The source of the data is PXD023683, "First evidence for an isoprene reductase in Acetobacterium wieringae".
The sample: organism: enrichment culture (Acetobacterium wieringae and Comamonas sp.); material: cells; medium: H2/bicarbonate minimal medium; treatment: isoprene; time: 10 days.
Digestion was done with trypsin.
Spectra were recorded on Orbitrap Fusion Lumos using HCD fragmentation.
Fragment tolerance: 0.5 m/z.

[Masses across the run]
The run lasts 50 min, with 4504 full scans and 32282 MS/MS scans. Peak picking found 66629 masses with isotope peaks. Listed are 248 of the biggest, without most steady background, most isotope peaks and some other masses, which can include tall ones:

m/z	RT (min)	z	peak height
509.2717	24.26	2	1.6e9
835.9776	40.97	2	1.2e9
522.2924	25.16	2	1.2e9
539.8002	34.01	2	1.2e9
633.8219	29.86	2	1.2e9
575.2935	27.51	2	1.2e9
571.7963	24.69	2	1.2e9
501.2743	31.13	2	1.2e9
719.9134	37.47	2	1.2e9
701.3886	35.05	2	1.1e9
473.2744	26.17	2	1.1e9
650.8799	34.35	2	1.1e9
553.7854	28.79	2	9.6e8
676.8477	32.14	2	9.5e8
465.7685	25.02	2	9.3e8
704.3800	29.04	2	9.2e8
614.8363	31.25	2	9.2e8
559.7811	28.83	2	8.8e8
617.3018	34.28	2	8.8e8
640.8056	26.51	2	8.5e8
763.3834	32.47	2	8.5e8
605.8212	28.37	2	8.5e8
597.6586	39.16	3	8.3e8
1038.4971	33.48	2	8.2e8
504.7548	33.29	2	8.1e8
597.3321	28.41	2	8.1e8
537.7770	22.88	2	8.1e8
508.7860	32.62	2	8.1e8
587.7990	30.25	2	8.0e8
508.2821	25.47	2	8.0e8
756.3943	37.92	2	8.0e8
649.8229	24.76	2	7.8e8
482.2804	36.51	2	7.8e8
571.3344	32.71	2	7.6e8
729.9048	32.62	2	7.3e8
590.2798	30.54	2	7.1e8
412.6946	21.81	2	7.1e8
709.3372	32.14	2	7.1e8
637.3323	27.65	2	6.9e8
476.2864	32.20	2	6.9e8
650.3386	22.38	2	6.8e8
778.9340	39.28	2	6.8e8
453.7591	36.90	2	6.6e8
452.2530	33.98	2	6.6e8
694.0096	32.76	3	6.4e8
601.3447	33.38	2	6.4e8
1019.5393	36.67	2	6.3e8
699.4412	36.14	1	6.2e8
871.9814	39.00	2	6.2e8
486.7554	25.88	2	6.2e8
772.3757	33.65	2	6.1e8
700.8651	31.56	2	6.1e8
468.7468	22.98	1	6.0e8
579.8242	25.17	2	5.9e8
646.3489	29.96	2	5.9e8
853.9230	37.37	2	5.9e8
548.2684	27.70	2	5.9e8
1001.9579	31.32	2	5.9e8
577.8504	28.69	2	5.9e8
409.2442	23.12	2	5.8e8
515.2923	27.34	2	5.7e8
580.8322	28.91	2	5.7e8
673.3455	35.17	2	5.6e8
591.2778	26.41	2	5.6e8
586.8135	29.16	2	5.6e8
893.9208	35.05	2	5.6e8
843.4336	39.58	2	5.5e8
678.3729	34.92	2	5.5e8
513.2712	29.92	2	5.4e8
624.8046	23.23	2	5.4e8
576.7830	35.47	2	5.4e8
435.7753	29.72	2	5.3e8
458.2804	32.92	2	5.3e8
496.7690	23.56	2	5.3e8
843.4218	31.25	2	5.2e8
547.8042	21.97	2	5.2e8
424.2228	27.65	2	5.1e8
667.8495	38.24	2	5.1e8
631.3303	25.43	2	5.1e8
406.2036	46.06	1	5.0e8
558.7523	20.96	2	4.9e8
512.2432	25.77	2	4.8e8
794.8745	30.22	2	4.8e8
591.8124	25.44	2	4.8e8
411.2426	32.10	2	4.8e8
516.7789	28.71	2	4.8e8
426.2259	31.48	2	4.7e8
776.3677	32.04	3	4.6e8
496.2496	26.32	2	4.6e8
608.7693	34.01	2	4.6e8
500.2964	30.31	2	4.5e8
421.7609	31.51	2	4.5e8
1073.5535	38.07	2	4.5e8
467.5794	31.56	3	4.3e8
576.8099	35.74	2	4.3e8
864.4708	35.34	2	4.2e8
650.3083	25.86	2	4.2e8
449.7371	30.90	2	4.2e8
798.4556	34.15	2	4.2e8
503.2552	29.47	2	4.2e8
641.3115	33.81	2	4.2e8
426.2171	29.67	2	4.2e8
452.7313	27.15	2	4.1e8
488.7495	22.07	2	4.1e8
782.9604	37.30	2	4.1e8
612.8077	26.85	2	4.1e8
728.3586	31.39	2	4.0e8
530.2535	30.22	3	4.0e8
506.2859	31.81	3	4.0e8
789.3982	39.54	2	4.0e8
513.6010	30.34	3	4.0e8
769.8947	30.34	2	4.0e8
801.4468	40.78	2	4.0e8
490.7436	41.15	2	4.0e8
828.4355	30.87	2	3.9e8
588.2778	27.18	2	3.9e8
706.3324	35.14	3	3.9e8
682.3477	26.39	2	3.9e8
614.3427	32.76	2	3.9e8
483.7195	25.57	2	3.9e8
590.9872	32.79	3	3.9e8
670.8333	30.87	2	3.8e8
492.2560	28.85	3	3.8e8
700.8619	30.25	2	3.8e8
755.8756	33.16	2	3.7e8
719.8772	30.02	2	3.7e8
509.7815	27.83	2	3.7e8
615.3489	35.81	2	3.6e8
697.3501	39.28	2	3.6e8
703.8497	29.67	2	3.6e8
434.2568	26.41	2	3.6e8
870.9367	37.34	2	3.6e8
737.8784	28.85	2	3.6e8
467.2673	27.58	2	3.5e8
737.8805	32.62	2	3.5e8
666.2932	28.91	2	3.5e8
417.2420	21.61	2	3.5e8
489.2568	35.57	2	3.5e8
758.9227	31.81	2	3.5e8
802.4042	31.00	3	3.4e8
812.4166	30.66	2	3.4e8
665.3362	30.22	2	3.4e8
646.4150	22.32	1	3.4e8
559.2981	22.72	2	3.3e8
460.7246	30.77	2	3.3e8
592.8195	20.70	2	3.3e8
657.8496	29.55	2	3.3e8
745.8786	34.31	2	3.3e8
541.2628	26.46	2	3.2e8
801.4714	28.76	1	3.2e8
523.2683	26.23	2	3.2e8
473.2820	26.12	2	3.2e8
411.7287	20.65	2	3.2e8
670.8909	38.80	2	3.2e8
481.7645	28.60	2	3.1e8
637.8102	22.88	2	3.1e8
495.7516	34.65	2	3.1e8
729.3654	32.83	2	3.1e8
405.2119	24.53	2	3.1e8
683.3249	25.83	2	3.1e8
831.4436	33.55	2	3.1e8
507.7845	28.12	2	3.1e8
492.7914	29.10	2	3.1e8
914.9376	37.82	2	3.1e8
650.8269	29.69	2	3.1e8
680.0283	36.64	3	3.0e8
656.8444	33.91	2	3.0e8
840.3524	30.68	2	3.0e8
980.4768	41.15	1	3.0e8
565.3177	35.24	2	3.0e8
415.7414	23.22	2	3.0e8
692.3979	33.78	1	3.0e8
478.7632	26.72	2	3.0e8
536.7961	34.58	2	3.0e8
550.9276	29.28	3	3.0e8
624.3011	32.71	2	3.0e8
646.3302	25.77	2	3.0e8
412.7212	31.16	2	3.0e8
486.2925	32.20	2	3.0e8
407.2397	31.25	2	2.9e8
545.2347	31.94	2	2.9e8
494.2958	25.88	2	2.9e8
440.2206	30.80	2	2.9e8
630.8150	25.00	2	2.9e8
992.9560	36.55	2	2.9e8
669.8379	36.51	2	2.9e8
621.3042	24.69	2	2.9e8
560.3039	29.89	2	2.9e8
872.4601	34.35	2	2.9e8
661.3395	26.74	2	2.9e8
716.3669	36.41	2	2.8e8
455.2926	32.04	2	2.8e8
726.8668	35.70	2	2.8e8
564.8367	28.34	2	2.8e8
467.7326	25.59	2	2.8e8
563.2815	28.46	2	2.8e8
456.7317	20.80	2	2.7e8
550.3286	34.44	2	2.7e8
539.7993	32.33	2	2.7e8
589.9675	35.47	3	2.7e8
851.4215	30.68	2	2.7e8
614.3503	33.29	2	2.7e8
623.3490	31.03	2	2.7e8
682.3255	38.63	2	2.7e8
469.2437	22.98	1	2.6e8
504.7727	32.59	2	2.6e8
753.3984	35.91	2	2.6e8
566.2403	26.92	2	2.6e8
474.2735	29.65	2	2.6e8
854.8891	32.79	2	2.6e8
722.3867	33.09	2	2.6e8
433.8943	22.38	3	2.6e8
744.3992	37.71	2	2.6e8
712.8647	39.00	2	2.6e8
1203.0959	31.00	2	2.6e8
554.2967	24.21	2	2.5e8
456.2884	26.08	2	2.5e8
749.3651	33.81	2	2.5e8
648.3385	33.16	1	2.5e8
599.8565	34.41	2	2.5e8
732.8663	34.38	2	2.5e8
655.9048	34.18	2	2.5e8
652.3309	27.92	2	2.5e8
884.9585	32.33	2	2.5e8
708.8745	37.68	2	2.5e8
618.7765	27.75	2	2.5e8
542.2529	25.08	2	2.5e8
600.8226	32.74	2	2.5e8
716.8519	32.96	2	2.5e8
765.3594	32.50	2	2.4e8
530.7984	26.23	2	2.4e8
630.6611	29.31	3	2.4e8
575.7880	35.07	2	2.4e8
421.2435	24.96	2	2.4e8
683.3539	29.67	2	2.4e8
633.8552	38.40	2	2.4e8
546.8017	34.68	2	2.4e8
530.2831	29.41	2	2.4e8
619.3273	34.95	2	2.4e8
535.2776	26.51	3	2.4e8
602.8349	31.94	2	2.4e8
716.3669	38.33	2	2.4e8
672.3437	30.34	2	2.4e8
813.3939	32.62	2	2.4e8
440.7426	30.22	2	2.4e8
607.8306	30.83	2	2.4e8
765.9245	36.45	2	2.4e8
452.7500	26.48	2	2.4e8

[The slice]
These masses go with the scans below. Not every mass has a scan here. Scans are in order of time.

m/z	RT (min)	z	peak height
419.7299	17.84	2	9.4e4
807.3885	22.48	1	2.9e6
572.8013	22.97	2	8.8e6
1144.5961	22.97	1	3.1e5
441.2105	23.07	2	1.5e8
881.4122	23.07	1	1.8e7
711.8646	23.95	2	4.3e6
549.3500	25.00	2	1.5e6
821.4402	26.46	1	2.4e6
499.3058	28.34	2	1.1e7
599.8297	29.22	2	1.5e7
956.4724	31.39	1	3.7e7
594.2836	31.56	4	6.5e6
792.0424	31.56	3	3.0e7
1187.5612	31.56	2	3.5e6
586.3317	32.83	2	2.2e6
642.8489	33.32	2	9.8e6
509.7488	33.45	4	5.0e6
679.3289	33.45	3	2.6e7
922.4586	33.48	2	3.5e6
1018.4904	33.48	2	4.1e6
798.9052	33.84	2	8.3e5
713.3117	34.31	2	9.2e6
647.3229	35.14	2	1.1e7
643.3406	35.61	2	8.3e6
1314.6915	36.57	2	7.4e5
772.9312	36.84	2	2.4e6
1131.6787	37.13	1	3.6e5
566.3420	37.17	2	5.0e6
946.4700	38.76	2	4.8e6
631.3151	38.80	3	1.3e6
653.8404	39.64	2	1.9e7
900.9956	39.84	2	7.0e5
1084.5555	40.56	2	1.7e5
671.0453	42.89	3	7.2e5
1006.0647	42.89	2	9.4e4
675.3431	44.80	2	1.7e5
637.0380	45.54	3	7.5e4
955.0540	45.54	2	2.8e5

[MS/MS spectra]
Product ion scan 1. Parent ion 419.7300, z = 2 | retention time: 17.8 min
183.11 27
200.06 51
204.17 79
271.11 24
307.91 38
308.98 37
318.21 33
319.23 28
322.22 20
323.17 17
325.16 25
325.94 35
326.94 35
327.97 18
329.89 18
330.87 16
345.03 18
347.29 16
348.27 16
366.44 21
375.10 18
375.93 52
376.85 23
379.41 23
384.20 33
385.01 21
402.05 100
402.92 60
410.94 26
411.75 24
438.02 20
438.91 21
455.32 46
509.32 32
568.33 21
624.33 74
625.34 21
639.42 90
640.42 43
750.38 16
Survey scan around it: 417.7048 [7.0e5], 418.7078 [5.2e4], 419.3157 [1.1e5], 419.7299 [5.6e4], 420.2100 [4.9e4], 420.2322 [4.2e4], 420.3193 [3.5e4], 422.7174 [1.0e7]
Peak identities: 183.11 b2-NH3, 200.06 b2, 271.11 b3, 318.21 y3, 384.20 b4, 410.94 precursor-H2O^2, 455.32 y4, 568.33 y5, 639.42 y6, 640.42 y6 isotope, 750.38 y7-NH3
Best candidate: AQAIHGNK, probability 0.98

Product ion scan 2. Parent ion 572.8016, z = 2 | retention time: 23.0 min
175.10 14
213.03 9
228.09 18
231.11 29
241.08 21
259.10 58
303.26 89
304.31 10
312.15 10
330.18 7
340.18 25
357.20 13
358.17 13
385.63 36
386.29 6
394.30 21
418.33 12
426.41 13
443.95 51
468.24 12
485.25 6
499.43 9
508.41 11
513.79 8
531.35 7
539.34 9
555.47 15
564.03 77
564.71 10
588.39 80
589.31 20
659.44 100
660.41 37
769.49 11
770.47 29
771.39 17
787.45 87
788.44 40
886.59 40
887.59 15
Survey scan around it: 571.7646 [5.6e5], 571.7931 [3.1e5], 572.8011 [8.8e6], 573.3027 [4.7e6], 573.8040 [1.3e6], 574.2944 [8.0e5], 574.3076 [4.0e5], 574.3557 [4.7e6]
Peak identities: 175.10 y1, 231.11 a2, 241.08 b2-H2O, 259.10 b2, 303.26 y2, 340.18 b3-H2O, 358.17 b3, 394.30 y7^2, 418.33 y3, 443.95 y8^2, 468.24 b4-H2O, 499.43 y9-H2O^2, 508.41 y9^2, 531.35 y4, 539.34 b5-H2O, 564.03 precursor-H2O^2, 588.39 y5, 589.31 y5 isotope, 659.44 y6, 660.41 y6 isotope, 769.49 y7-H2O, 770.47 y7-NH3, 771.39 y7-NH3 isotope, 787.45 y7, 788.44 y7 isotope, 886.59 y8, 887.59 y8 isotope
Best candidate: EEVQAGLDKR, probability 0.99

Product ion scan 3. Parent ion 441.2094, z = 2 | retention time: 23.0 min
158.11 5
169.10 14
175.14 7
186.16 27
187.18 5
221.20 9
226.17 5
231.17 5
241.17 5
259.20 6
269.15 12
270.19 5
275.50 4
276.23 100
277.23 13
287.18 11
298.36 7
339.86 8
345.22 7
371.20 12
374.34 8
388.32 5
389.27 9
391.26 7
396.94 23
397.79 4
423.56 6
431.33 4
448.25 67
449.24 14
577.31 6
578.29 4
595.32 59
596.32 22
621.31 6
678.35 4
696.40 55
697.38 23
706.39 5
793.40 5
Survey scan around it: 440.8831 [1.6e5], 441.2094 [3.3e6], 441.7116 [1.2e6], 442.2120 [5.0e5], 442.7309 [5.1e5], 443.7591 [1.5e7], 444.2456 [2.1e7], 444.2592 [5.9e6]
Peak identities: 169.10 b2-NH3, 175.14 y1, 186.16 b2, 269.15 b3-H2O, 276.23 y2, 287.18 b3, 298.36 y5^2, 391.26 y3, 396.94 y7-H2O^2, 431.33 y4-NH3, 448.25 y4, 449.24 y4 isotope, 577.31 y5-H2O, 595.32 y5, 596.32 y5 isotope, 678.35 y6-H2O, 696.40 y6, 697.38 y6 isotope, 793.40 y7-NH3
Best candidate: ANTFGDTR, probability 0.99

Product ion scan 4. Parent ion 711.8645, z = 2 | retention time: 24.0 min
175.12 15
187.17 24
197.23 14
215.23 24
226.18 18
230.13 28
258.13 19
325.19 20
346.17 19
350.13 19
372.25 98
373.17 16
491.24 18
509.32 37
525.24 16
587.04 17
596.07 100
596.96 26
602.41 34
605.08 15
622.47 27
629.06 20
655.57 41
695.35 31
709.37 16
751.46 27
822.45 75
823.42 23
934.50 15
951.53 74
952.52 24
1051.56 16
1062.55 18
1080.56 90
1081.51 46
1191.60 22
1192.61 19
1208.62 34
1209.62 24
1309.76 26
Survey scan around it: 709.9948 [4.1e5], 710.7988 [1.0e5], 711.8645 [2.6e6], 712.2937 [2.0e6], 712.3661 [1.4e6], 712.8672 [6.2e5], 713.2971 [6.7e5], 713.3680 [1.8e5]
Peak identities: 187.17 a2, 197.23 b2-H2O, 215.23 b2, 258.13 y2-NH3, 325.19 b3-H2O, 372.25 y3, 373.17 y3 isotope, 491.24 y4-H2O, 509.32 y4, 596.07 y10-H2O^2, 605.08 y10^2, 622.47 y5, 655.57 y11^2, 751.46 y6, 822.45 y7, 823.42 y7 isotope, 934.50 y8-NH3, 951.53 y8, 952.52 y8 isotope, 1051.56 b9, 1062.55 y9-H2O, 1080.56 y9, 1081.51 y9 isotope, 1191.60 y10-NH3, 1192.61 y10-NH3 isotope, 1208.62 y10, 1209.62 y10 isotope, 1309.76 y11
Best candidate: ITQEEAEIHPQK, probability 0.99

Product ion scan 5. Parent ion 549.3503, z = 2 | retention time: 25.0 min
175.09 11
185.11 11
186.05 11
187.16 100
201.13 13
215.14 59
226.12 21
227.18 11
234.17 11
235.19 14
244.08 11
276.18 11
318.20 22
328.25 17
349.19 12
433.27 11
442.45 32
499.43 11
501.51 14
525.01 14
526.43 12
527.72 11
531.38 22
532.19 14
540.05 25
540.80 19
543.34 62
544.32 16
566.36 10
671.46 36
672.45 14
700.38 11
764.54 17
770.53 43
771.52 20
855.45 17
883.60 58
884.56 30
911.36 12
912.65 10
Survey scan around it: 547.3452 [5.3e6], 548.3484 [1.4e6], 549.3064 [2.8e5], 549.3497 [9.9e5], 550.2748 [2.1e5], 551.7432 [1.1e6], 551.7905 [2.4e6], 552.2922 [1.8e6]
Peak identities: 187.16 a2, 215.14 b2, 318.20 y3, 328.25 b3, 442.45 y8^2, 543.34 y5, 544.32 y5 isotope, 671.46 y6, 672.45 y6 isotope, 770.53 y7, 771.52 y7 isotope, 883.60 y8, 884.56 y8 isotope
Best candidate: TIIVKPKPTT, probability 0.99

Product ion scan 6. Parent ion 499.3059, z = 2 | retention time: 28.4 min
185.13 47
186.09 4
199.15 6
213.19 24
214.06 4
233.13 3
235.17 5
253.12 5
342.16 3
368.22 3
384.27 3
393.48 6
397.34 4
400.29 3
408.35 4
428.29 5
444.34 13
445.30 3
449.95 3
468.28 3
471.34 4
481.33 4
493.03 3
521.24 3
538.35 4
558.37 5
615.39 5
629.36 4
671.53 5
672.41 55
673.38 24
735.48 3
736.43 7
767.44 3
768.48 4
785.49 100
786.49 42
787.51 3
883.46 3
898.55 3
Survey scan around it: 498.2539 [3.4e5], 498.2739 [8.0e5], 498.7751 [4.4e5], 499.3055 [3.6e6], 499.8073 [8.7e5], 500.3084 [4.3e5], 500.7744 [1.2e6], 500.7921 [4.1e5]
Peak identities: 185.13 a2, 213.19 b2, 444.34 y4, 445.30 y4 isotope, 449.95 y9^2, 558.37 y5, 615.39 y6, 672.41 y7, 673.38 y7 isotope, 767.44 y8-H2O, 768.48 y8-NH3, 785.49 y8, 786.49 y8 isotope, 898.55 y9
Best candidate: VIIGGNPVTK, probability 0.99

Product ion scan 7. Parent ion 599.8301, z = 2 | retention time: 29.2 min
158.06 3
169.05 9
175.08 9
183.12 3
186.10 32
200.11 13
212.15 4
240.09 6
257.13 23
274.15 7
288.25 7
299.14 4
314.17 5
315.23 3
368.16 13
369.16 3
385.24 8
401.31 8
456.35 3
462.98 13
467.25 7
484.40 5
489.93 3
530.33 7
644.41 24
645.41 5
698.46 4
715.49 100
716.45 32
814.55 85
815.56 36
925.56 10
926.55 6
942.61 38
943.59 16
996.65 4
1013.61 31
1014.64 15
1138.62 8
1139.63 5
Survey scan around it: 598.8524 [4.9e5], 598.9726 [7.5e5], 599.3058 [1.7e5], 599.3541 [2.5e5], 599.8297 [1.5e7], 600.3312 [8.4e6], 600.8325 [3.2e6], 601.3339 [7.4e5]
Peak identities: 169.05 b2-NH3, 175.08 y1, 186.10 b2, 240.09 b3-NH3, 257.13 b3, 288.25 y2, 368.16 b4-NH3, 369.16 b4-NH3 isotope, 385.24 b4, 401.31 y3, 456.35 a5, 462.98 y8-H2O^2, 467.25 b5-NH3, 484.40 b5, 530.33 y4, 644.41 y5, 645.41 y5 isotope, 698.46 y6-NH3, 715.49 y6, 716.45 y6 isotope, 814.55 y7, 815.56 y7 isotope, 925.56 y8-NH3, 926.55 y8-NH3 isotope, 942.61 y8, 943.59 y8 isotope, 1013.61 y9, 1014.64 y9 isotope
Best candidate: ANAQVANEIIR, probability 0.99

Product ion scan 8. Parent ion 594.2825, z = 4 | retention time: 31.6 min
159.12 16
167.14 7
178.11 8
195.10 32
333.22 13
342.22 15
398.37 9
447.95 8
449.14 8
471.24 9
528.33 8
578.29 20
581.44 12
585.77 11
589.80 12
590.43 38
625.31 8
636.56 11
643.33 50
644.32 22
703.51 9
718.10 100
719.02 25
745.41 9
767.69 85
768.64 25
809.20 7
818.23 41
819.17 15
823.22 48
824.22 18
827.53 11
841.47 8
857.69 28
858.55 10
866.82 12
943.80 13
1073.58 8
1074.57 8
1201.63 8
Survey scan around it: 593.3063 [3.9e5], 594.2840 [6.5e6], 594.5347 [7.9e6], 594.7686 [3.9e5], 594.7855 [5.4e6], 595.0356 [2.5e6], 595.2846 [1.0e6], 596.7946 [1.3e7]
Peak identities: 159.12 immonium W, 178.11 b2-NH3, 195.10 b2, 333.22 y2, 342.22 b3, 471.24 b4, 528.33 b5, 578.29 y14^3, 590.43 y4, 625.31 b6-H2O, 636.56 y10^2, 643.33 b6, 644.32 b6 isotope, 703.51 y5, 718.10 y11^2, 767.69 y12^2, 809.20 y13-H2O^2, 818.23 y13^2, 827.53 b15-H2O^2, 841.47 b8, 857.69 y14-H2O^2, 866.82 y14^2
Best candidate: GHFEGDPTVYRPEGELEQWK, probability 0.99

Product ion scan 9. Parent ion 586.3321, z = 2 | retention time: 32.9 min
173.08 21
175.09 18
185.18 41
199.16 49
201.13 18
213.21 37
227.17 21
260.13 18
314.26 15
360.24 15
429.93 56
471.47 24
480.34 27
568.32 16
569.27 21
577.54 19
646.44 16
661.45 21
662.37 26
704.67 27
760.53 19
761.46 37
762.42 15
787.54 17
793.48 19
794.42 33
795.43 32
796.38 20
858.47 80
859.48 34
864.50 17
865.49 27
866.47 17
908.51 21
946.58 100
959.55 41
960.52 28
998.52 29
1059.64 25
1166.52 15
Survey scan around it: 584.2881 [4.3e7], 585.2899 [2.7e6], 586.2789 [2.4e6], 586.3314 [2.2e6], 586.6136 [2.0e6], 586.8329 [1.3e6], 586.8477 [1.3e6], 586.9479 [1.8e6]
Peak identities: 185.18 a2, 213.21 b2, 314.26 b3, 429.93 y8^2, 471.47 y9-H2O^2, 480.34 y9^2, 577.54 precursor-H2O^2, 662.37 y6, 761.46 y7, 762.42 y7 isotope, 858.47 y8, 859.48 y8 isotope, 959.55 y9, 960.52 y9 isotope
Best candidate: VLTPVDLTGEK, probability 0.75

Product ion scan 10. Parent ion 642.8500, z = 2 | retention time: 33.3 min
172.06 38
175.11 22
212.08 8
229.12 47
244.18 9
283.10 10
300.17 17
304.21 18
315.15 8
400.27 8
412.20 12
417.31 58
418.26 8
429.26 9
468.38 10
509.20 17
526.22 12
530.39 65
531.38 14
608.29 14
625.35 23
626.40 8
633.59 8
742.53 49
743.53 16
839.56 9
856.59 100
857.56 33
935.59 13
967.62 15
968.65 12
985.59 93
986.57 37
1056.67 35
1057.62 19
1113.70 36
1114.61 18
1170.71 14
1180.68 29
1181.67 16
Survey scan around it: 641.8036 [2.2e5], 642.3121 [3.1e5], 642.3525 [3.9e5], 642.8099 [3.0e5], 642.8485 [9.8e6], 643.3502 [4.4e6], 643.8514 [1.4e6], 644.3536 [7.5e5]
Peak identities: 172.06 b2, 175.11 y1, 212.08 b3-NH3, 229.12 b3, 283.10 b4-NH3, 300.17 b4, 304.21 y2, 400.27 y3-NH3, 412.20 b5-NH3, 417.31 y3, 418.26 y3 isotope, 429.26 b5, 526.22 b6-NH3, 530.39 y4, 531.38 y4 isotope, 625.35 b7-NH3, 742.53 y6, 743.53 y6 isotope, 839.56 y7-NH3, 856.59 y7, 857.56 y7 isotope, 967.62 y8-H2O, 985.59 y8, 986.57 y8 isotope, 1056.67 y9, 1057.62 y9 isotope, 1113.70 y10, 1114.61 y10 isotope, 1170.71 y11
Best candidate: NGGAENVLILER, probability 0.99

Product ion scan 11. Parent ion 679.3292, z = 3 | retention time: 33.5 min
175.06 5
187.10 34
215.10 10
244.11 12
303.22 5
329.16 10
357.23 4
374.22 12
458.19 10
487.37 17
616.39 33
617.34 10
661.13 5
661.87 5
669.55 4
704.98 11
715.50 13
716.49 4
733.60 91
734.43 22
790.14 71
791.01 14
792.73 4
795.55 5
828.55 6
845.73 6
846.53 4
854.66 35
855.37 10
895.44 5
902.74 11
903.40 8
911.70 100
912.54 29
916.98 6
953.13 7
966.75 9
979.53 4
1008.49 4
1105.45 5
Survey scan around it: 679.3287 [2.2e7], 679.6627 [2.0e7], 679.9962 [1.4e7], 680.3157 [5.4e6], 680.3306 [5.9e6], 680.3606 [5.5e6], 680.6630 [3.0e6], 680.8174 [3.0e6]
Peak identities: 175.06 y1, 187.10 a2, 215.10 b2, 244.11 y5^2, 303.22 y3, 329.16 b3, 357.23 y4-NH3, 374.22 y4, 458.19 b4, 487.37 y5, 616.39 y6, 617.34 y6 isotope, 669.55 y12^2, 704.98 y13^2, 715.50 y7, 716.49 y7 isotope, 733.60 y14^2, 790.14 y15^2, 828.55 y8, 854.66 y16^2, 911.70 y17^2, 1105.45 b10
Best candidate: DVNEIGACRM(+15.99)CLVEIAGAR, probability 0.99

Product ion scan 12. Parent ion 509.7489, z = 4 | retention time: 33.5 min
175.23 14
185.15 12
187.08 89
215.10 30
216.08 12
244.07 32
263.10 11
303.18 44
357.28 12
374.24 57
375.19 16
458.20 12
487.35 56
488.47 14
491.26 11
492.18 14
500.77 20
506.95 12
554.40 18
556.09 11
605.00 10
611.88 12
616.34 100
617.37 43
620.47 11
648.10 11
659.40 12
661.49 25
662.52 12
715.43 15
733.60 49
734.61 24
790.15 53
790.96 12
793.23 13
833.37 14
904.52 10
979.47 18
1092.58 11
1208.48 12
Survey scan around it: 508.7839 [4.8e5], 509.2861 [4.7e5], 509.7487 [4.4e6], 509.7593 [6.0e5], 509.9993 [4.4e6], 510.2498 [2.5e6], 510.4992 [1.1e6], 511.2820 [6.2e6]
The same neutral mass as scan 11, in a different charge state and at about the same time. Recurring here: that scan's y3, y4, y5, y5^2, y6, y7, y14^2 and y15^2.
Peak identities: 175.23 y1, 187.08 a2, 215.10 b2, 244.07 y5^2, 303.18 y3, 357.28 y4-NH3, 374.24 y4, 375.19 y4 isotope, 458.20 b4, 487.35 y5, 488.47 y5 isotope, 605.00 b11^2, 616.34 y6, 617.37 y6 isotope, 661.49 b12^2, 715.43 y7, 733.60 y14^2, 790.15 y15^2, 1208.48 b11
Best candidate: DVNEIGACRM(+15.99)CLVEIAGAR, probability 0.99

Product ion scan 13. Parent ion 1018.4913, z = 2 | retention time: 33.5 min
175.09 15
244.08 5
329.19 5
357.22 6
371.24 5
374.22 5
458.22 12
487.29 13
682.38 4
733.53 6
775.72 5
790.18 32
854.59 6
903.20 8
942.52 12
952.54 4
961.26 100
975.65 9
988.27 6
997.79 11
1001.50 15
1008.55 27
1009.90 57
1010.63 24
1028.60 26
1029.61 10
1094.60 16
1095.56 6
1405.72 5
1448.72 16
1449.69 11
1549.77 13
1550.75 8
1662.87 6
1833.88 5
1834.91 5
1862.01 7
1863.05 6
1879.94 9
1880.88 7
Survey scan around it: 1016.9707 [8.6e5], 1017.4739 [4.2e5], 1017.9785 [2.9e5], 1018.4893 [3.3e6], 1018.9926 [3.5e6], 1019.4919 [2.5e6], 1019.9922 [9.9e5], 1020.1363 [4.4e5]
The same neutral mass as scan 12, at another charge and at about the same time. Recurring here: that scan's b4, y1, y4, y5, y14^2 and y15^2.
Peak identities: 175.09 y1, 329.19 b3, 357.22 y4-NH3, 374.22 y4, 458.22 b4, 487.29 y5, 682.38 b7-NH3, 733.53 y14^2, 775.72 b14^2, 790.18 y15^2, 854.59 y16^2, 961.26 y18^2, 1009.90 precursor-H2O^2, 1448.72 y14-NH3, 1449.69 y14-NH3 isotope, 1549.77 b14, 1550.75 b14 isotope, 1662.87 b15, 1833.88 a18, 1862.01 b18, 1863.05 b18 isotope
Best candidate: DVNEIGACRM(+15.99)CLVEIAGAR, probability 0.90

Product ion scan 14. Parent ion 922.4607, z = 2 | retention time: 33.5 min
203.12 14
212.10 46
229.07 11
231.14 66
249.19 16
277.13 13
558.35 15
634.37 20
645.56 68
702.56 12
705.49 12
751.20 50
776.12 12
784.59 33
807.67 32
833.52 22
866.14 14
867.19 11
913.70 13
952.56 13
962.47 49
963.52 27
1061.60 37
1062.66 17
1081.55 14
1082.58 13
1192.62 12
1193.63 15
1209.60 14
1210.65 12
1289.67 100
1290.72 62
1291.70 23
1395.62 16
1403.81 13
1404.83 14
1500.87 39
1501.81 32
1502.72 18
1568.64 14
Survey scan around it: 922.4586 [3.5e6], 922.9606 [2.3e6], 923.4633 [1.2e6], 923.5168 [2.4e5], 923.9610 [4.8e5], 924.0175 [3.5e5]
Peak identities: 203.12 a2, 231.14 b2, 634.37 y6 or b6-H2O, 645.56 y12^2, 702.56 y13^2, 705.49 y7, 751.20 y14^2, 807.67 y15^2, 833.52 y8, 913.70 precursor-H2O^2, 962.47 y9, 963.52 y9 isotope, 1061.60 y10, 1062.66 y10 isotope, 1192.62 y11, 1193.63 b11-NH3, 1210.65 b11, 1289.67 y12, 1290.72 y12 isotope, 1403.81 y13, 1404.83 y13 isotope, 1500.87 y14, 1501.81 y14 isotope
Best candidate: TELPNPMVEQASSEAIK, probability 0.99

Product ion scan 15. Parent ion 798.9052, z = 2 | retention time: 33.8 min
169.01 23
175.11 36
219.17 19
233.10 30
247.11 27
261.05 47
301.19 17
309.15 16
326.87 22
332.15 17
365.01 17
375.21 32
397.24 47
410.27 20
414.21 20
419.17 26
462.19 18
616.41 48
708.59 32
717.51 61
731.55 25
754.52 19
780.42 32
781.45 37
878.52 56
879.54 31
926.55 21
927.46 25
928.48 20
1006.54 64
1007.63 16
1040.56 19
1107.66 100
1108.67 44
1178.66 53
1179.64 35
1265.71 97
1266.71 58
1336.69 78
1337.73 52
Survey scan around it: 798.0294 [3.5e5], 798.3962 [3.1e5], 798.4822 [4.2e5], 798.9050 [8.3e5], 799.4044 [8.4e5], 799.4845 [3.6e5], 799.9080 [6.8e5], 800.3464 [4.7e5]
Peak identities: 175.11 y1, 233.10 a2, 261.05 b2, 332.15 b3, 375.21 y3, 419.17 b4, 462.19 a5, 616.41 y5, 717.51 y13^2, 731.55 y6, 878.52 y7, 879.54 y7 isotope, 1006.54 y8, 1007.63 y8 isotope, 1107.66 y9, 1108.67 y9 isotope, 1178.66 y10, 1179.64 y10 isotope, 1265.71 y11, 1266.71 y11 isotope, 1336.69 y12, 1337.73 y12 isotope
Best candidate: YPASATQFDQISIR, probability 0.99

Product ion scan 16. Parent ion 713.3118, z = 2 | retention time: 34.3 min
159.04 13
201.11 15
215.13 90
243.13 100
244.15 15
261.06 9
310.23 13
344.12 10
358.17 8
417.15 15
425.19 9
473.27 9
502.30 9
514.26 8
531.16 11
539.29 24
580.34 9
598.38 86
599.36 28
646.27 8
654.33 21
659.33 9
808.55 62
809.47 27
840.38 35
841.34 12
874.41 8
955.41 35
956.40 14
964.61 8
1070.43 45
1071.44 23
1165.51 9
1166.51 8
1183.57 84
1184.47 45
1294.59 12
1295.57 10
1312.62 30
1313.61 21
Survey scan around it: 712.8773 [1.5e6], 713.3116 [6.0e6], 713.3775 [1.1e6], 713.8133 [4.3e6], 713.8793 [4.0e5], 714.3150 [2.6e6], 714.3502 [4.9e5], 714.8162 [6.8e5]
Peak identities: 159.04 immonium W, 215.13 a2, 243.13 b2, 310.23 y2, 425.19 y3, 539.29 y4, 654.33 y5, 840.38 y6, 841.34 y6 isotope, 955.41 y7, 956.40 y7 isotope, 1070.43 y8, 1071.44 y8 isotope, 1165.51 y9-H2O, 1183.57 y9, 1184.47 y9 isotope, 1294.59 y10-H2O, 1312.62 y10, 1313.61 y10 isotope
Best candidate: IELDDWDNDKY, probability 0.99

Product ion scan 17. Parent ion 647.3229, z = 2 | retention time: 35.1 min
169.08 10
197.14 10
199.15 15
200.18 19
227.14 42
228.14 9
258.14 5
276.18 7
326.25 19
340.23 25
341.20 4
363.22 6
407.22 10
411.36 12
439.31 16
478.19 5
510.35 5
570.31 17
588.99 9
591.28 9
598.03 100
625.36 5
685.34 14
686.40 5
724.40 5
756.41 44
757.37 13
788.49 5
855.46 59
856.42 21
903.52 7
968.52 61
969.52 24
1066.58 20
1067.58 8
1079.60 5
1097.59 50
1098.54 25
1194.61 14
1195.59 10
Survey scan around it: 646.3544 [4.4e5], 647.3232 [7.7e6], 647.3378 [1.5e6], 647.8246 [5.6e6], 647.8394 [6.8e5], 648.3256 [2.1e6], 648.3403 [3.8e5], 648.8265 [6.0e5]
Peak identities: 169.08 a2, 197.14 b2, 258.14 y2-H2O, 276.18 y2, 326.25 b3, 407.22 y3, 411.36 a4, 439.31 b4, 510.35 a5, 570.31 y4, 588.99 y10-H2O^2, 598.03 y10^2, 685.34 y5, 686.40 y5 isotope, 724.40 b7, 756.41 y6, 757.37 y6 isotope, 855.46 y7, 856.42 y7 isotope, 968.52 y8, 969.52 y8 isotope, 1079.60 y9-H2O, 1097.59 y9, 1098.54 y9 isotope, 1194.61 y10, 1195.59 y10 isotope
Best candidate: VPEIVADYMEK, probability 0.99

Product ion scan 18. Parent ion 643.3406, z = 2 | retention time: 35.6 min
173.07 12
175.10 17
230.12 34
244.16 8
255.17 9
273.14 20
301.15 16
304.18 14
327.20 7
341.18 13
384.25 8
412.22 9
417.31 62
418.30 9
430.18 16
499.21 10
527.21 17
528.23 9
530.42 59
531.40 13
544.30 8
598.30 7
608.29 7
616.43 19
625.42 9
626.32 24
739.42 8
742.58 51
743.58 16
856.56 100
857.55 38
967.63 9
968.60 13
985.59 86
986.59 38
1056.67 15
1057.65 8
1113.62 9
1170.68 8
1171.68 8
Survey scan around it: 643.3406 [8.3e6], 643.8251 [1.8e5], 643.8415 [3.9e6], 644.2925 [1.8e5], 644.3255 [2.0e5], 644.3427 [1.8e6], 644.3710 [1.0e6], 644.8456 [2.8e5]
Against scan 10, this peptide measures about 0.98 Da heavier. Shared peaks include that scan's y3, y4, y6, y7, y8, y9, y10 and y11.
Peak identities: 173.07 b2, 175.10 y1, 230.12 b3, 273.14 a4, 301.15 b4, 304.18 y2, 412.22 b5-H2O, 417.31 y3, 418.30 y3 isotope, 430.18 b5, 527.21 b6-NH3, 530.42 y4, 531.40 y4 isotope, 544.30 b6, 625.42 y5-H2O, 626.32 b7-NH3, 739.42 b8-NH3, 742.58 y6, 743.58 y6 isotope, 856.56 y7, 857.55 y7 isotope, 967.63 y8-H2O, 968.60 y8-NH3, 985.59 y8, 986.59 y8 isotope, 1056.67 y9, 1057.65 y9 isotope, 1113.62 y10, 1170.68 y11
Best candidate: N(+0.98)GGAENVLILER, probability 0.98

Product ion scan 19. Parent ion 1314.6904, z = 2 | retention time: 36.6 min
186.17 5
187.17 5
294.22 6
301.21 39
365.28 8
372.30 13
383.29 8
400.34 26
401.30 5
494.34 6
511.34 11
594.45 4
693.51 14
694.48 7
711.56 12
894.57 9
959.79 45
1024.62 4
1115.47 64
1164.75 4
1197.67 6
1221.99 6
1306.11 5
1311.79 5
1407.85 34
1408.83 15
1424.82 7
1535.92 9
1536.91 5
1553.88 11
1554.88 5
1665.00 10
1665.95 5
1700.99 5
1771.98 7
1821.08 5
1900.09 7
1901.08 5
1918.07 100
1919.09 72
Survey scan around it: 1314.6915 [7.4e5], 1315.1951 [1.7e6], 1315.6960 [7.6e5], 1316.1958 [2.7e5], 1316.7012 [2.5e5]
Peak identities: 187.17 b2, 301.21 b3, 365.28 y3, 372.30 a4, 383.29 b4-NH3, 400.34 b4, 401.30 b4 isotope, 494.34 y4, 693.51 b7-H2O, 711.56 b7, 894.57 y8, 959.79 y18^2, 1115.47 y21^2, 1164.75 y22^2, 1197.67 y11, 1407.85 y13, 1408.83 y13 isotope, 1535.92 y14, 1536.91 y14 isotope, 1665.00 y15, 1665.95 y15 isotope, 1821.08 y17, 1900.09 y18-H2O, 1918.07 y18, 1919.09 y18 isotope
Best candidate: SVNVPTIPGVEKPITSDSEALEFAK, probability 0.99

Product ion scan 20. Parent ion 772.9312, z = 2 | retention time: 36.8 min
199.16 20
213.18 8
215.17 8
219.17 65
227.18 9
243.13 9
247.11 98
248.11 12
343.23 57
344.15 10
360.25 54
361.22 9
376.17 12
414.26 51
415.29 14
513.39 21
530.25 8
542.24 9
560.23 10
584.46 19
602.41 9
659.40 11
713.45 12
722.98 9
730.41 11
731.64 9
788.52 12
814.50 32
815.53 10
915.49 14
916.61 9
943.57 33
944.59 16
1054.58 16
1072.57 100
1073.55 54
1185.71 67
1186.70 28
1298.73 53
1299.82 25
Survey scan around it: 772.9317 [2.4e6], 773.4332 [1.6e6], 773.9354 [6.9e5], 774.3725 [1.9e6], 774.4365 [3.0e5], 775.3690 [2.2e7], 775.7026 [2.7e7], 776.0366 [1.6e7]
Peak identities: 219.17 a2, 247.11 b2, 343.23 y3, 360.25 b3, 361.22 b3 isotope, 414.26 y4, 415.29 y4 isotope, 513.39 y5, 584.46 y6 or b5-H2O, 602.41 b5, 713.45 y7 or b6-H2O, 814.50 y8, 815.53 y8 isotope, 943.57 y9, 944.59 y9 isotope, 1054.58 y10-H2O, 1072.57 y10, 1073.55 y10 isotope, 1185.71 y11, 1186.70 y11 isotope, 1298.73 y12, 1299.82 y12 isotope
Best candidate: FVLIEETEAVAPVK, probability 0.99

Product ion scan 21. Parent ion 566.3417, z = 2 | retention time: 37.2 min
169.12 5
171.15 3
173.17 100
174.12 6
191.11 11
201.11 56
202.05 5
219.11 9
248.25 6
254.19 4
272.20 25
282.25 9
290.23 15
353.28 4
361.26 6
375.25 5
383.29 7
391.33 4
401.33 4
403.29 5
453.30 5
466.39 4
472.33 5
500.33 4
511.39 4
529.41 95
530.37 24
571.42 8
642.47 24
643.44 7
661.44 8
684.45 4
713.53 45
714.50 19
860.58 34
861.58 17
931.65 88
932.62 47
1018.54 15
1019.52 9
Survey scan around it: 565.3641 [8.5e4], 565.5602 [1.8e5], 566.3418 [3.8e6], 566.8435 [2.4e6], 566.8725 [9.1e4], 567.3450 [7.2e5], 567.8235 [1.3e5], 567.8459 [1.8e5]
Peak identities: 173.17 a2, 201.11 b2, 248.25 y2, 254.19 b3-H2O, 272.20 b3, 361.26 y3, 391.33 a4, 401.33 b4-H2O, 466.39 y9^2, 472.33 b5-H2O, 511.39 y5-H2O, 529.41 y5, 530.37 y5 isotope, 642.47 y6, 643.44 y6 isotope, 713.53 y7, 714.50 y7 isotope, 860.58 y8, 861.58 y8 isotope, 931.65 y9, 932.62 y9 isotope
Best candidate: TVAFAIPAITK, probability 0.99

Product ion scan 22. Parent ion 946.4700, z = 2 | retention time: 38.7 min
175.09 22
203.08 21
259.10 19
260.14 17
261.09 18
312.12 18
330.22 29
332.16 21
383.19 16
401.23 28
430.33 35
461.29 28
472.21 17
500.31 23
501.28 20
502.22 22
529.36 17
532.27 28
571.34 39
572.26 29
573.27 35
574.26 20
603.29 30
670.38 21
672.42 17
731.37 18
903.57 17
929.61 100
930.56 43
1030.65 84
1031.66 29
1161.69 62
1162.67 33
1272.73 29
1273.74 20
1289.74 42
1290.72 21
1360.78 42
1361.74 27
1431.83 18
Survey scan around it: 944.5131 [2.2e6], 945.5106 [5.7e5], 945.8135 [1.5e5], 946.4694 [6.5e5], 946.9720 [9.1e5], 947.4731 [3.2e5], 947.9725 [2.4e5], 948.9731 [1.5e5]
Peak identities: 175.09 a2, 203.08 b2, 332.16 b3, 430.33 y4, 461.29 b4, 529.36 y5, 532.27 b5, 603.29 b6, 731.37 b7, 929.61 y9, 930.56 y9 isotope, 1030.65 y10, 1031.66 y10 isotope, 1161.69 y11, 1162.67 y11 isotope, 1272.73 y12-NH3, 1273.74 y12-NH3 isotope, 1289.74 y12, 1290.72 y12 isotope, 1360.78 y13, 1361.74 y13 isotope, 1431.83 y14
Best candidate: AMEEAAQMTPATMVAVLK, probability 0.99

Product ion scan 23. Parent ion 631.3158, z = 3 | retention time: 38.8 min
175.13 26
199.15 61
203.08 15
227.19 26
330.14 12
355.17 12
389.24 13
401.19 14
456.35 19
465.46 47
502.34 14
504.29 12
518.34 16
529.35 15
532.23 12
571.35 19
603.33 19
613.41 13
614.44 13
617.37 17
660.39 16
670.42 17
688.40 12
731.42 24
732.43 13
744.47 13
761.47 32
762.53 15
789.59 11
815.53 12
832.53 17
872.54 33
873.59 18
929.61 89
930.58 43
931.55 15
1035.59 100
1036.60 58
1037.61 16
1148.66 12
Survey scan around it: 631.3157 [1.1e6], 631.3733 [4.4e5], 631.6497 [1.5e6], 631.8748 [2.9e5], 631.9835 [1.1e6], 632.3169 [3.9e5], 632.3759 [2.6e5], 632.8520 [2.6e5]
The same neutral mass as scan 22, in a different charge state and at about the same time. Shared peaks include scan 22's b2, b5, b6, b7, y5 and y9.
Peak identities: 175.13 a2, 203.08 b2, 456.35 y9-H2O^2, 465.46 y9^2, 529.35 y5, 532.23 b5, 603.33 b6, 660.39 y6, 731.42 b7, 732.43 b7 isotope, 744.47 y7-NH3, 761.47 y7, 762.53 y7 isotope, 815.53 y8-NH3, 832.53 y8, 929.61 y9, 930.58 y9 isotope
Best candidate: AMEEAAQMTPATMVAVLK, probability 0.99

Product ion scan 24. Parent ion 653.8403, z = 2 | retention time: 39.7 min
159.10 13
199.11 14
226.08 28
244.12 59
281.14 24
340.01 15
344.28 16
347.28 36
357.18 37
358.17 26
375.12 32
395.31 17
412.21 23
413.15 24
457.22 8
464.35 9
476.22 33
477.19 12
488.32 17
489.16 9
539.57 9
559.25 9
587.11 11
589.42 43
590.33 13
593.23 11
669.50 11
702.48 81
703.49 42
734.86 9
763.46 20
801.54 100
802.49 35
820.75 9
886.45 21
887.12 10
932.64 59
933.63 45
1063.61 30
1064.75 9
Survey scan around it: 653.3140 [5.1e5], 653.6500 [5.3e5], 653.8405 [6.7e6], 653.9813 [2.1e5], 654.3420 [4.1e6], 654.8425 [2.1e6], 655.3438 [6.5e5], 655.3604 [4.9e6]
Peak identities: 226.08 b2-H2O, 244.12 b2, 347.28 y3, 357.18 b3-H2O, 375.12 b3, 476.22 y4, 477.19 y4 isotope, 488.32 b4-H2O, 589.42 y5, 590.33 y5 isotope, 702.48 y6, 703.49 y6 isotope, 801.54 y7, 802.49 y7 isotope, 932.64 y8, 933.63 y8 isotope, 1063.61 y9, 1064.75 y9 isotope
Best candidate: ENMMVLLETVK, probability 0.99

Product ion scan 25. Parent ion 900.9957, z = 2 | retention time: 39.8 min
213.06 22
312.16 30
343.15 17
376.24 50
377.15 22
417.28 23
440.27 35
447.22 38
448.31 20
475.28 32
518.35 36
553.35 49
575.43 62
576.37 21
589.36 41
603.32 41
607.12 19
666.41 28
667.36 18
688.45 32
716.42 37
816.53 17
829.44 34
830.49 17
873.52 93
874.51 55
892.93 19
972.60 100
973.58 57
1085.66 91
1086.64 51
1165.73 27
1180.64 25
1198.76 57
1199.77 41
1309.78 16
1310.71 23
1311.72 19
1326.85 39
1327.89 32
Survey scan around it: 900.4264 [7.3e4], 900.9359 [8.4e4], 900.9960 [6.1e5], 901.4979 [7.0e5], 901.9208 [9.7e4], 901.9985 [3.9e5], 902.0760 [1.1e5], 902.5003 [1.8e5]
Peak identities: 343.15 y4-NH3, 376.24 b3, 417.28 y5, 475.28 b4, 518.35 y6, 589.36 y7, 603.32 b5, 688.45 a6, 716.42 b6, 816.53 y9, 829.44 b7, 830.49 b7 isotope, 873.52 y10, 874.51 y10 isotope, 892.93 precursor-NH3^2, 972.60 y11, 973.58 y11 isotope, 1085.66 y12, 1086.64 y12 isotope, 1198.76 y13, 1199.77 y13 isotope, 1309.78 y14-NH3, 1326.85 y14, 1327.89 y14 isotope
Best candidate: YPDVQLIVGNIATGAAAK, probability 0.99

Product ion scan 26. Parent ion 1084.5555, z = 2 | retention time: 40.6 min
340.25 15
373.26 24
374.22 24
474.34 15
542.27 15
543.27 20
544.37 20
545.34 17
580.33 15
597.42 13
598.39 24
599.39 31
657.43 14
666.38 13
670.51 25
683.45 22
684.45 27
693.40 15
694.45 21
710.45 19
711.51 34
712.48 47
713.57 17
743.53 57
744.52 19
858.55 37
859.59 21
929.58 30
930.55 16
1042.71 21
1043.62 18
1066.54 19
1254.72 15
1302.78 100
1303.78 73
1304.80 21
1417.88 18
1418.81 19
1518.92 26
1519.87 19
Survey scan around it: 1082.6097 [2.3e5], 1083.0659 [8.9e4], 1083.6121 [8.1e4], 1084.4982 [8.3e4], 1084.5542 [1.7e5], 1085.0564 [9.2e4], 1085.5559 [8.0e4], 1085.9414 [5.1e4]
Peak identities: 474.34 y4, 743.53 y7, 744.52 y7 isotope, 858.55 y8, 859.59 y8 isotope, 929.58 y9, 930.55 y9 isotope, 1042.71 y10, 1043.62 y10 isotope, 1302.78 y12, 1303.78 y12 isotope, 1417.88 y13, 1418.81 y13 isotope, 1518.92 y14, 1519.87 y14 isotope
Best candidate: LSGFNMTDPYLAN(+0.98)GIVIVSR, probability 0.85

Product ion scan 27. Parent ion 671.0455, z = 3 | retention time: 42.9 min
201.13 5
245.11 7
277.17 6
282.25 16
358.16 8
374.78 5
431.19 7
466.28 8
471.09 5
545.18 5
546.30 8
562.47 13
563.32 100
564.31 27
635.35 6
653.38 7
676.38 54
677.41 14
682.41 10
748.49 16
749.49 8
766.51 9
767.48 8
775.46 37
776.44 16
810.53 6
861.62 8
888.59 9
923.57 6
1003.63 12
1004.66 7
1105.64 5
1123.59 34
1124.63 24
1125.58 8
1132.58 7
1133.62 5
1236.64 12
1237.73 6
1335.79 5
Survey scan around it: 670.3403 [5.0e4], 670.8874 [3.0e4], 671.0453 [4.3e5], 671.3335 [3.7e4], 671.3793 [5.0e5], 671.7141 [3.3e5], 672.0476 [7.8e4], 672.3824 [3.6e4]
Peak identities: 201.13 b2, 245.11 y2-NH3, 282.25 y5^2, 466.28 y4, 546.30 y5-NH3, 562.47 b10^2, 563.32 y5, 564.31 y5 isotope, 635.35 b6-H2O, 653.38 b6, 676.38 y6, 677.41 y6 isotope, 748.49 b7-H2O, 766.51 b7, 775.46 y7, 776.44 y7 isotope, 861.62 b8-H2O, 888.59 y8, 1003.63 y9, 1004.66 y9 isotope, 1105.64 b10-H2O, 1123.59 b10, 1124.63 b10 isotope, 1132.58 y10, 1133.62 y10 isotope, 1236.64 b11, 1237.73 b11 isotope, 1335.79 b12
Best candidate: EALKPNLLEDLVLPGFSR, probability 0.99

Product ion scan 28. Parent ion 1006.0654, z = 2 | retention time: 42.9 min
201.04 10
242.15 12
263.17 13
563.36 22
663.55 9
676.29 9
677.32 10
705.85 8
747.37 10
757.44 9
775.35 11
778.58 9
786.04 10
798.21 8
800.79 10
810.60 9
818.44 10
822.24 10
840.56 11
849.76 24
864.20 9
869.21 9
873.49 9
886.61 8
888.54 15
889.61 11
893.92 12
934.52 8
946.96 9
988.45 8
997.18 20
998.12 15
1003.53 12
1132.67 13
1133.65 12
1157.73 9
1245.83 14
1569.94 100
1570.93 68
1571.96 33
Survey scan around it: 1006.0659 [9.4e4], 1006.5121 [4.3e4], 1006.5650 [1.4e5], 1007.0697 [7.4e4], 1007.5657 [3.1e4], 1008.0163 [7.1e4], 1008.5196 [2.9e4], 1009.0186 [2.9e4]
The same neutral mass as scan 27, in a different charge state and at about the same time. The peaks in common include scan 27's b2, y5, y6, y7, y8, y9 and y10.
Peak identities: 201.04 b2, 563.36 y5, 676.29 y6, 757.44 y7-H2O, 775.35 y7, 840.56 y15-H2O^2, 849.76 y15^2, 888.54 y8, 889.61 y8 isotope, 997.18 precursor-H2O^2, 1003.53 y9, 1132.67 y10, 1245.83 y11, 1569.94 y14, 1570.93 y14 isotope
Best candidate: EALKPNLLEDLVLPGFSR, probability 0.99

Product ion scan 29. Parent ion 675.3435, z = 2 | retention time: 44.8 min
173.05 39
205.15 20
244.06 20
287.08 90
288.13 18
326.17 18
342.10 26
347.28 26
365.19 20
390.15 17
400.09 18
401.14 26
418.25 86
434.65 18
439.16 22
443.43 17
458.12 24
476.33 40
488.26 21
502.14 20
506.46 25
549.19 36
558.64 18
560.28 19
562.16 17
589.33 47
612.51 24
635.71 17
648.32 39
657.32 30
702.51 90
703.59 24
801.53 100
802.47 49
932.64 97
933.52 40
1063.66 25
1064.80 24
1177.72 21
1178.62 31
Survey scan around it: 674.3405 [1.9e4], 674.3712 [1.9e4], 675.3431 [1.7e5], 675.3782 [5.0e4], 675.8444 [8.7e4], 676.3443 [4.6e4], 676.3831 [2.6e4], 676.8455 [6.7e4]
Against scan 24, this peptide measures about 43.01 Da heavier. Recurring here: that scan's y3, y4, y5, y6, y7, y8 and y9. Moved by the same mass: that scan's b2 to 287.08, b3 to 418.25.
Peak identities: 173.05 b1, 287.08 b2, 347.28 y3, 390.15 a3, 400.09 b3-H2O, 401.14 b3-NH3, 418.25 b3, 476.33 y4, 549.19 b4, 589.33 y5, 648.32 b5, 702.51 y6, 703.59 y6 isotope, 801.53 y7, 802.47 y7 isotope, 932.64 y8, 933.52 y8 isotope, 1063.66 y9, 1177.72 y10
Best candidate: (+43.01)-ENMMVLLETVK, probability 0.90

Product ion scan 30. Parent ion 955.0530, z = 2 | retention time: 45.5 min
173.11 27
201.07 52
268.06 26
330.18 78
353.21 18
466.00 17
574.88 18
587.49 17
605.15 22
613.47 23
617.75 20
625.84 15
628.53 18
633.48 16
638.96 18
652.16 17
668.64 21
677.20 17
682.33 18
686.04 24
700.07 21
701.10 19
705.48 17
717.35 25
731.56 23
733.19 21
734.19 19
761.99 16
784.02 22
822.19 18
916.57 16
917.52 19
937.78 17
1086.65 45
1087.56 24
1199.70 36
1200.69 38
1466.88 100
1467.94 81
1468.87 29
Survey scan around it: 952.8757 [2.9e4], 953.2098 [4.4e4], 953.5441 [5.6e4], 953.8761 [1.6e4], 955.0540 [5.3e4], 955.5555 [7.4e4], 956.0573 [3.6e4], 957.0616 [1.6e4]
Peak identities: 173.11 a2, 201.07 b2, 330.18 b3, 587.49 y5, 682.33 a7 or y6-H2O, 916.57 y8, 1086.65 y10, 1087.56 y10 isotope, 1199.70 y11, 1466.88 y14, 1467.94 y14 isotope
Best candidate: SLEIPAVLGLTDIVQNVK, probability 0.90

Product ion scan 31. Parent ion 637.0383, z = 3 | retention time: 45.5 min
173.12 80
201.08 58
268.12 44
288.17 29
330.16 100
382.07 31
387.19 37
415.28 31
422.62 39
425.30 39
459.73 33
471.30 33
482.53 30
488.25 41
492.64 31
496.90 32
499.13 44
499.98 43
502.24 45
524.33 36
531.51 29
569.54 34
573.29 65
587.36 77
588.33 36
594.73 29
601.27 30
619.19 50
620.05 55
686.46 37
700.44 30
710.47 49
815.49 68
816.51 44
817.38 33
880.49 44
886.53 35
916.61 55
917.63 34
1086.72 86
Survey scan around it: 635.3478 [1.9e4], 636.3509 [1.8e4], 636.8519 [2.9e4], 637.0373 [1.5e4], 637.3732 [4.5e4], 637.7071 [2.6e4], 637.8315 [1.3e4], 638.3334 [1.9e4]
The same neutral mass as scan 30, in a different charge state and at about the same time. The peaks in common include scan 30's b2, b3, y5, y8 and y10.
Peak identities: 173.12 a2, 201.08 b2, 330.16 b3, 488.25 y4, 587.36 y5, 588.33 y5 isotope, 700.44 y6, 710.47 b7, 815.49 y7, 816.51 y7 isotope, 880.49 b9, 916.61 y8, 917.63 y8 isotope, 1086.72 y10
Best candidate: SLEIPAVLGLTDIVQNVK, probability 0.99

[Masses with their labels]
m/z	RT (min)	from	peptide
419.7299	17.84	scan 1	AQAIHGNK
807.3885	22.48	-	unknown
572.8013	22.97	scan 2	EEVQAGLDKR
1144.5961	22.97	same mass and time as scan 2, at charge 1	EEVQAGLDKR
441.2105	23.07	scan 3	ANTFGDTR
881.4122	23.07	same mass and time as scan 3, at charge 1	ANTFGDTR
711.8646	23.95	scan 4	ITQEEAEIHPQK
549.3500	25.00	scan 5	TIIVKPKPTT
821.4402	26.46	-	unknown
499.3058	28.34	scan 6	VIIGGNPVTK
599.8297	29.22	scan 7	ANAQVANEIIR
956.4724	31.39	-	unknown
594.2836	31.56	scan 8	GHFEGDPTVYRPEGELEQWK
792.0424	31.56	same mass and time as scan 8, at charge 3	GHFEGDPTVYRPEGELEQWK
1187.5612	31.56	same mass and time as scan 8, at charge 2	GHFEGDPTVYRPEGELEQWK
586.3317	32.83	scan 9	VLTPVDLTGEK (uncertain)
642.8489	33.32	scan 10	NGGAENVLILER
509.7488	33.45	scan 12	DVNEIGACRM(+15.99)CLVEIAGAR
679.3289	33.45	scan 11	DVNEIGACRM(+15.99)CLVEIAGAR
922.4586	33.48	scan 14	TELPNPMVEQASSEAIK
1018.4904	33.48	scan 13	DVNEIGACRM(+15.99)CLVEIAGAR
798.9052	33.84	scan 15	YPASATQFDQISIR
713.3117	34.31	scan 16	IELDDWDNDKY
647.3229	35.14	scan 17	VPEIVADYMEK
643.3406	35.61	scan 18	N(+0.98)GGAENVLILER
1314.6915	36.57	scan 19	SVNVPTIPGVEKPITSDSEALEFAK
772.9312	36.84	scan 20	FVLIEETEAVAPVK
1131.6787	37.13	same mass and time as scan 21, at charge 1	TVAFAIPAITK
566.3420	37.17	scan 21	TVAFAIPAITK
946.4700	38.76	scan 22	AMEEAAQMTPATMVAVLK
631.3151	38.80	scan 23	AMEEAAQMTPATMVAVLK
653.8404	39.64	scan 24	ENMMVLLETVK
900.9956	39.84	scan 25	YPDVQLIVGNIATGAAAK
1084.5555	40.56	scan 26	LSGFNMTDPYLAN(+0.98)GIVIVSR
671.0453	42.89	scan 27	EALKPNLLEDLVLPGFSR
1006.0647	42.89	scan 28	EALKPNLLEDLVLPGFSR
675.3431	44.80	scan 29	(+43.01)-ENMMVLLETVK
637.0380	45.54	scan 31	SLEIPAVLGLTDIVQNVK
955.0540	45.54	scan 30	SLEIPAVLGLTDIVQNVK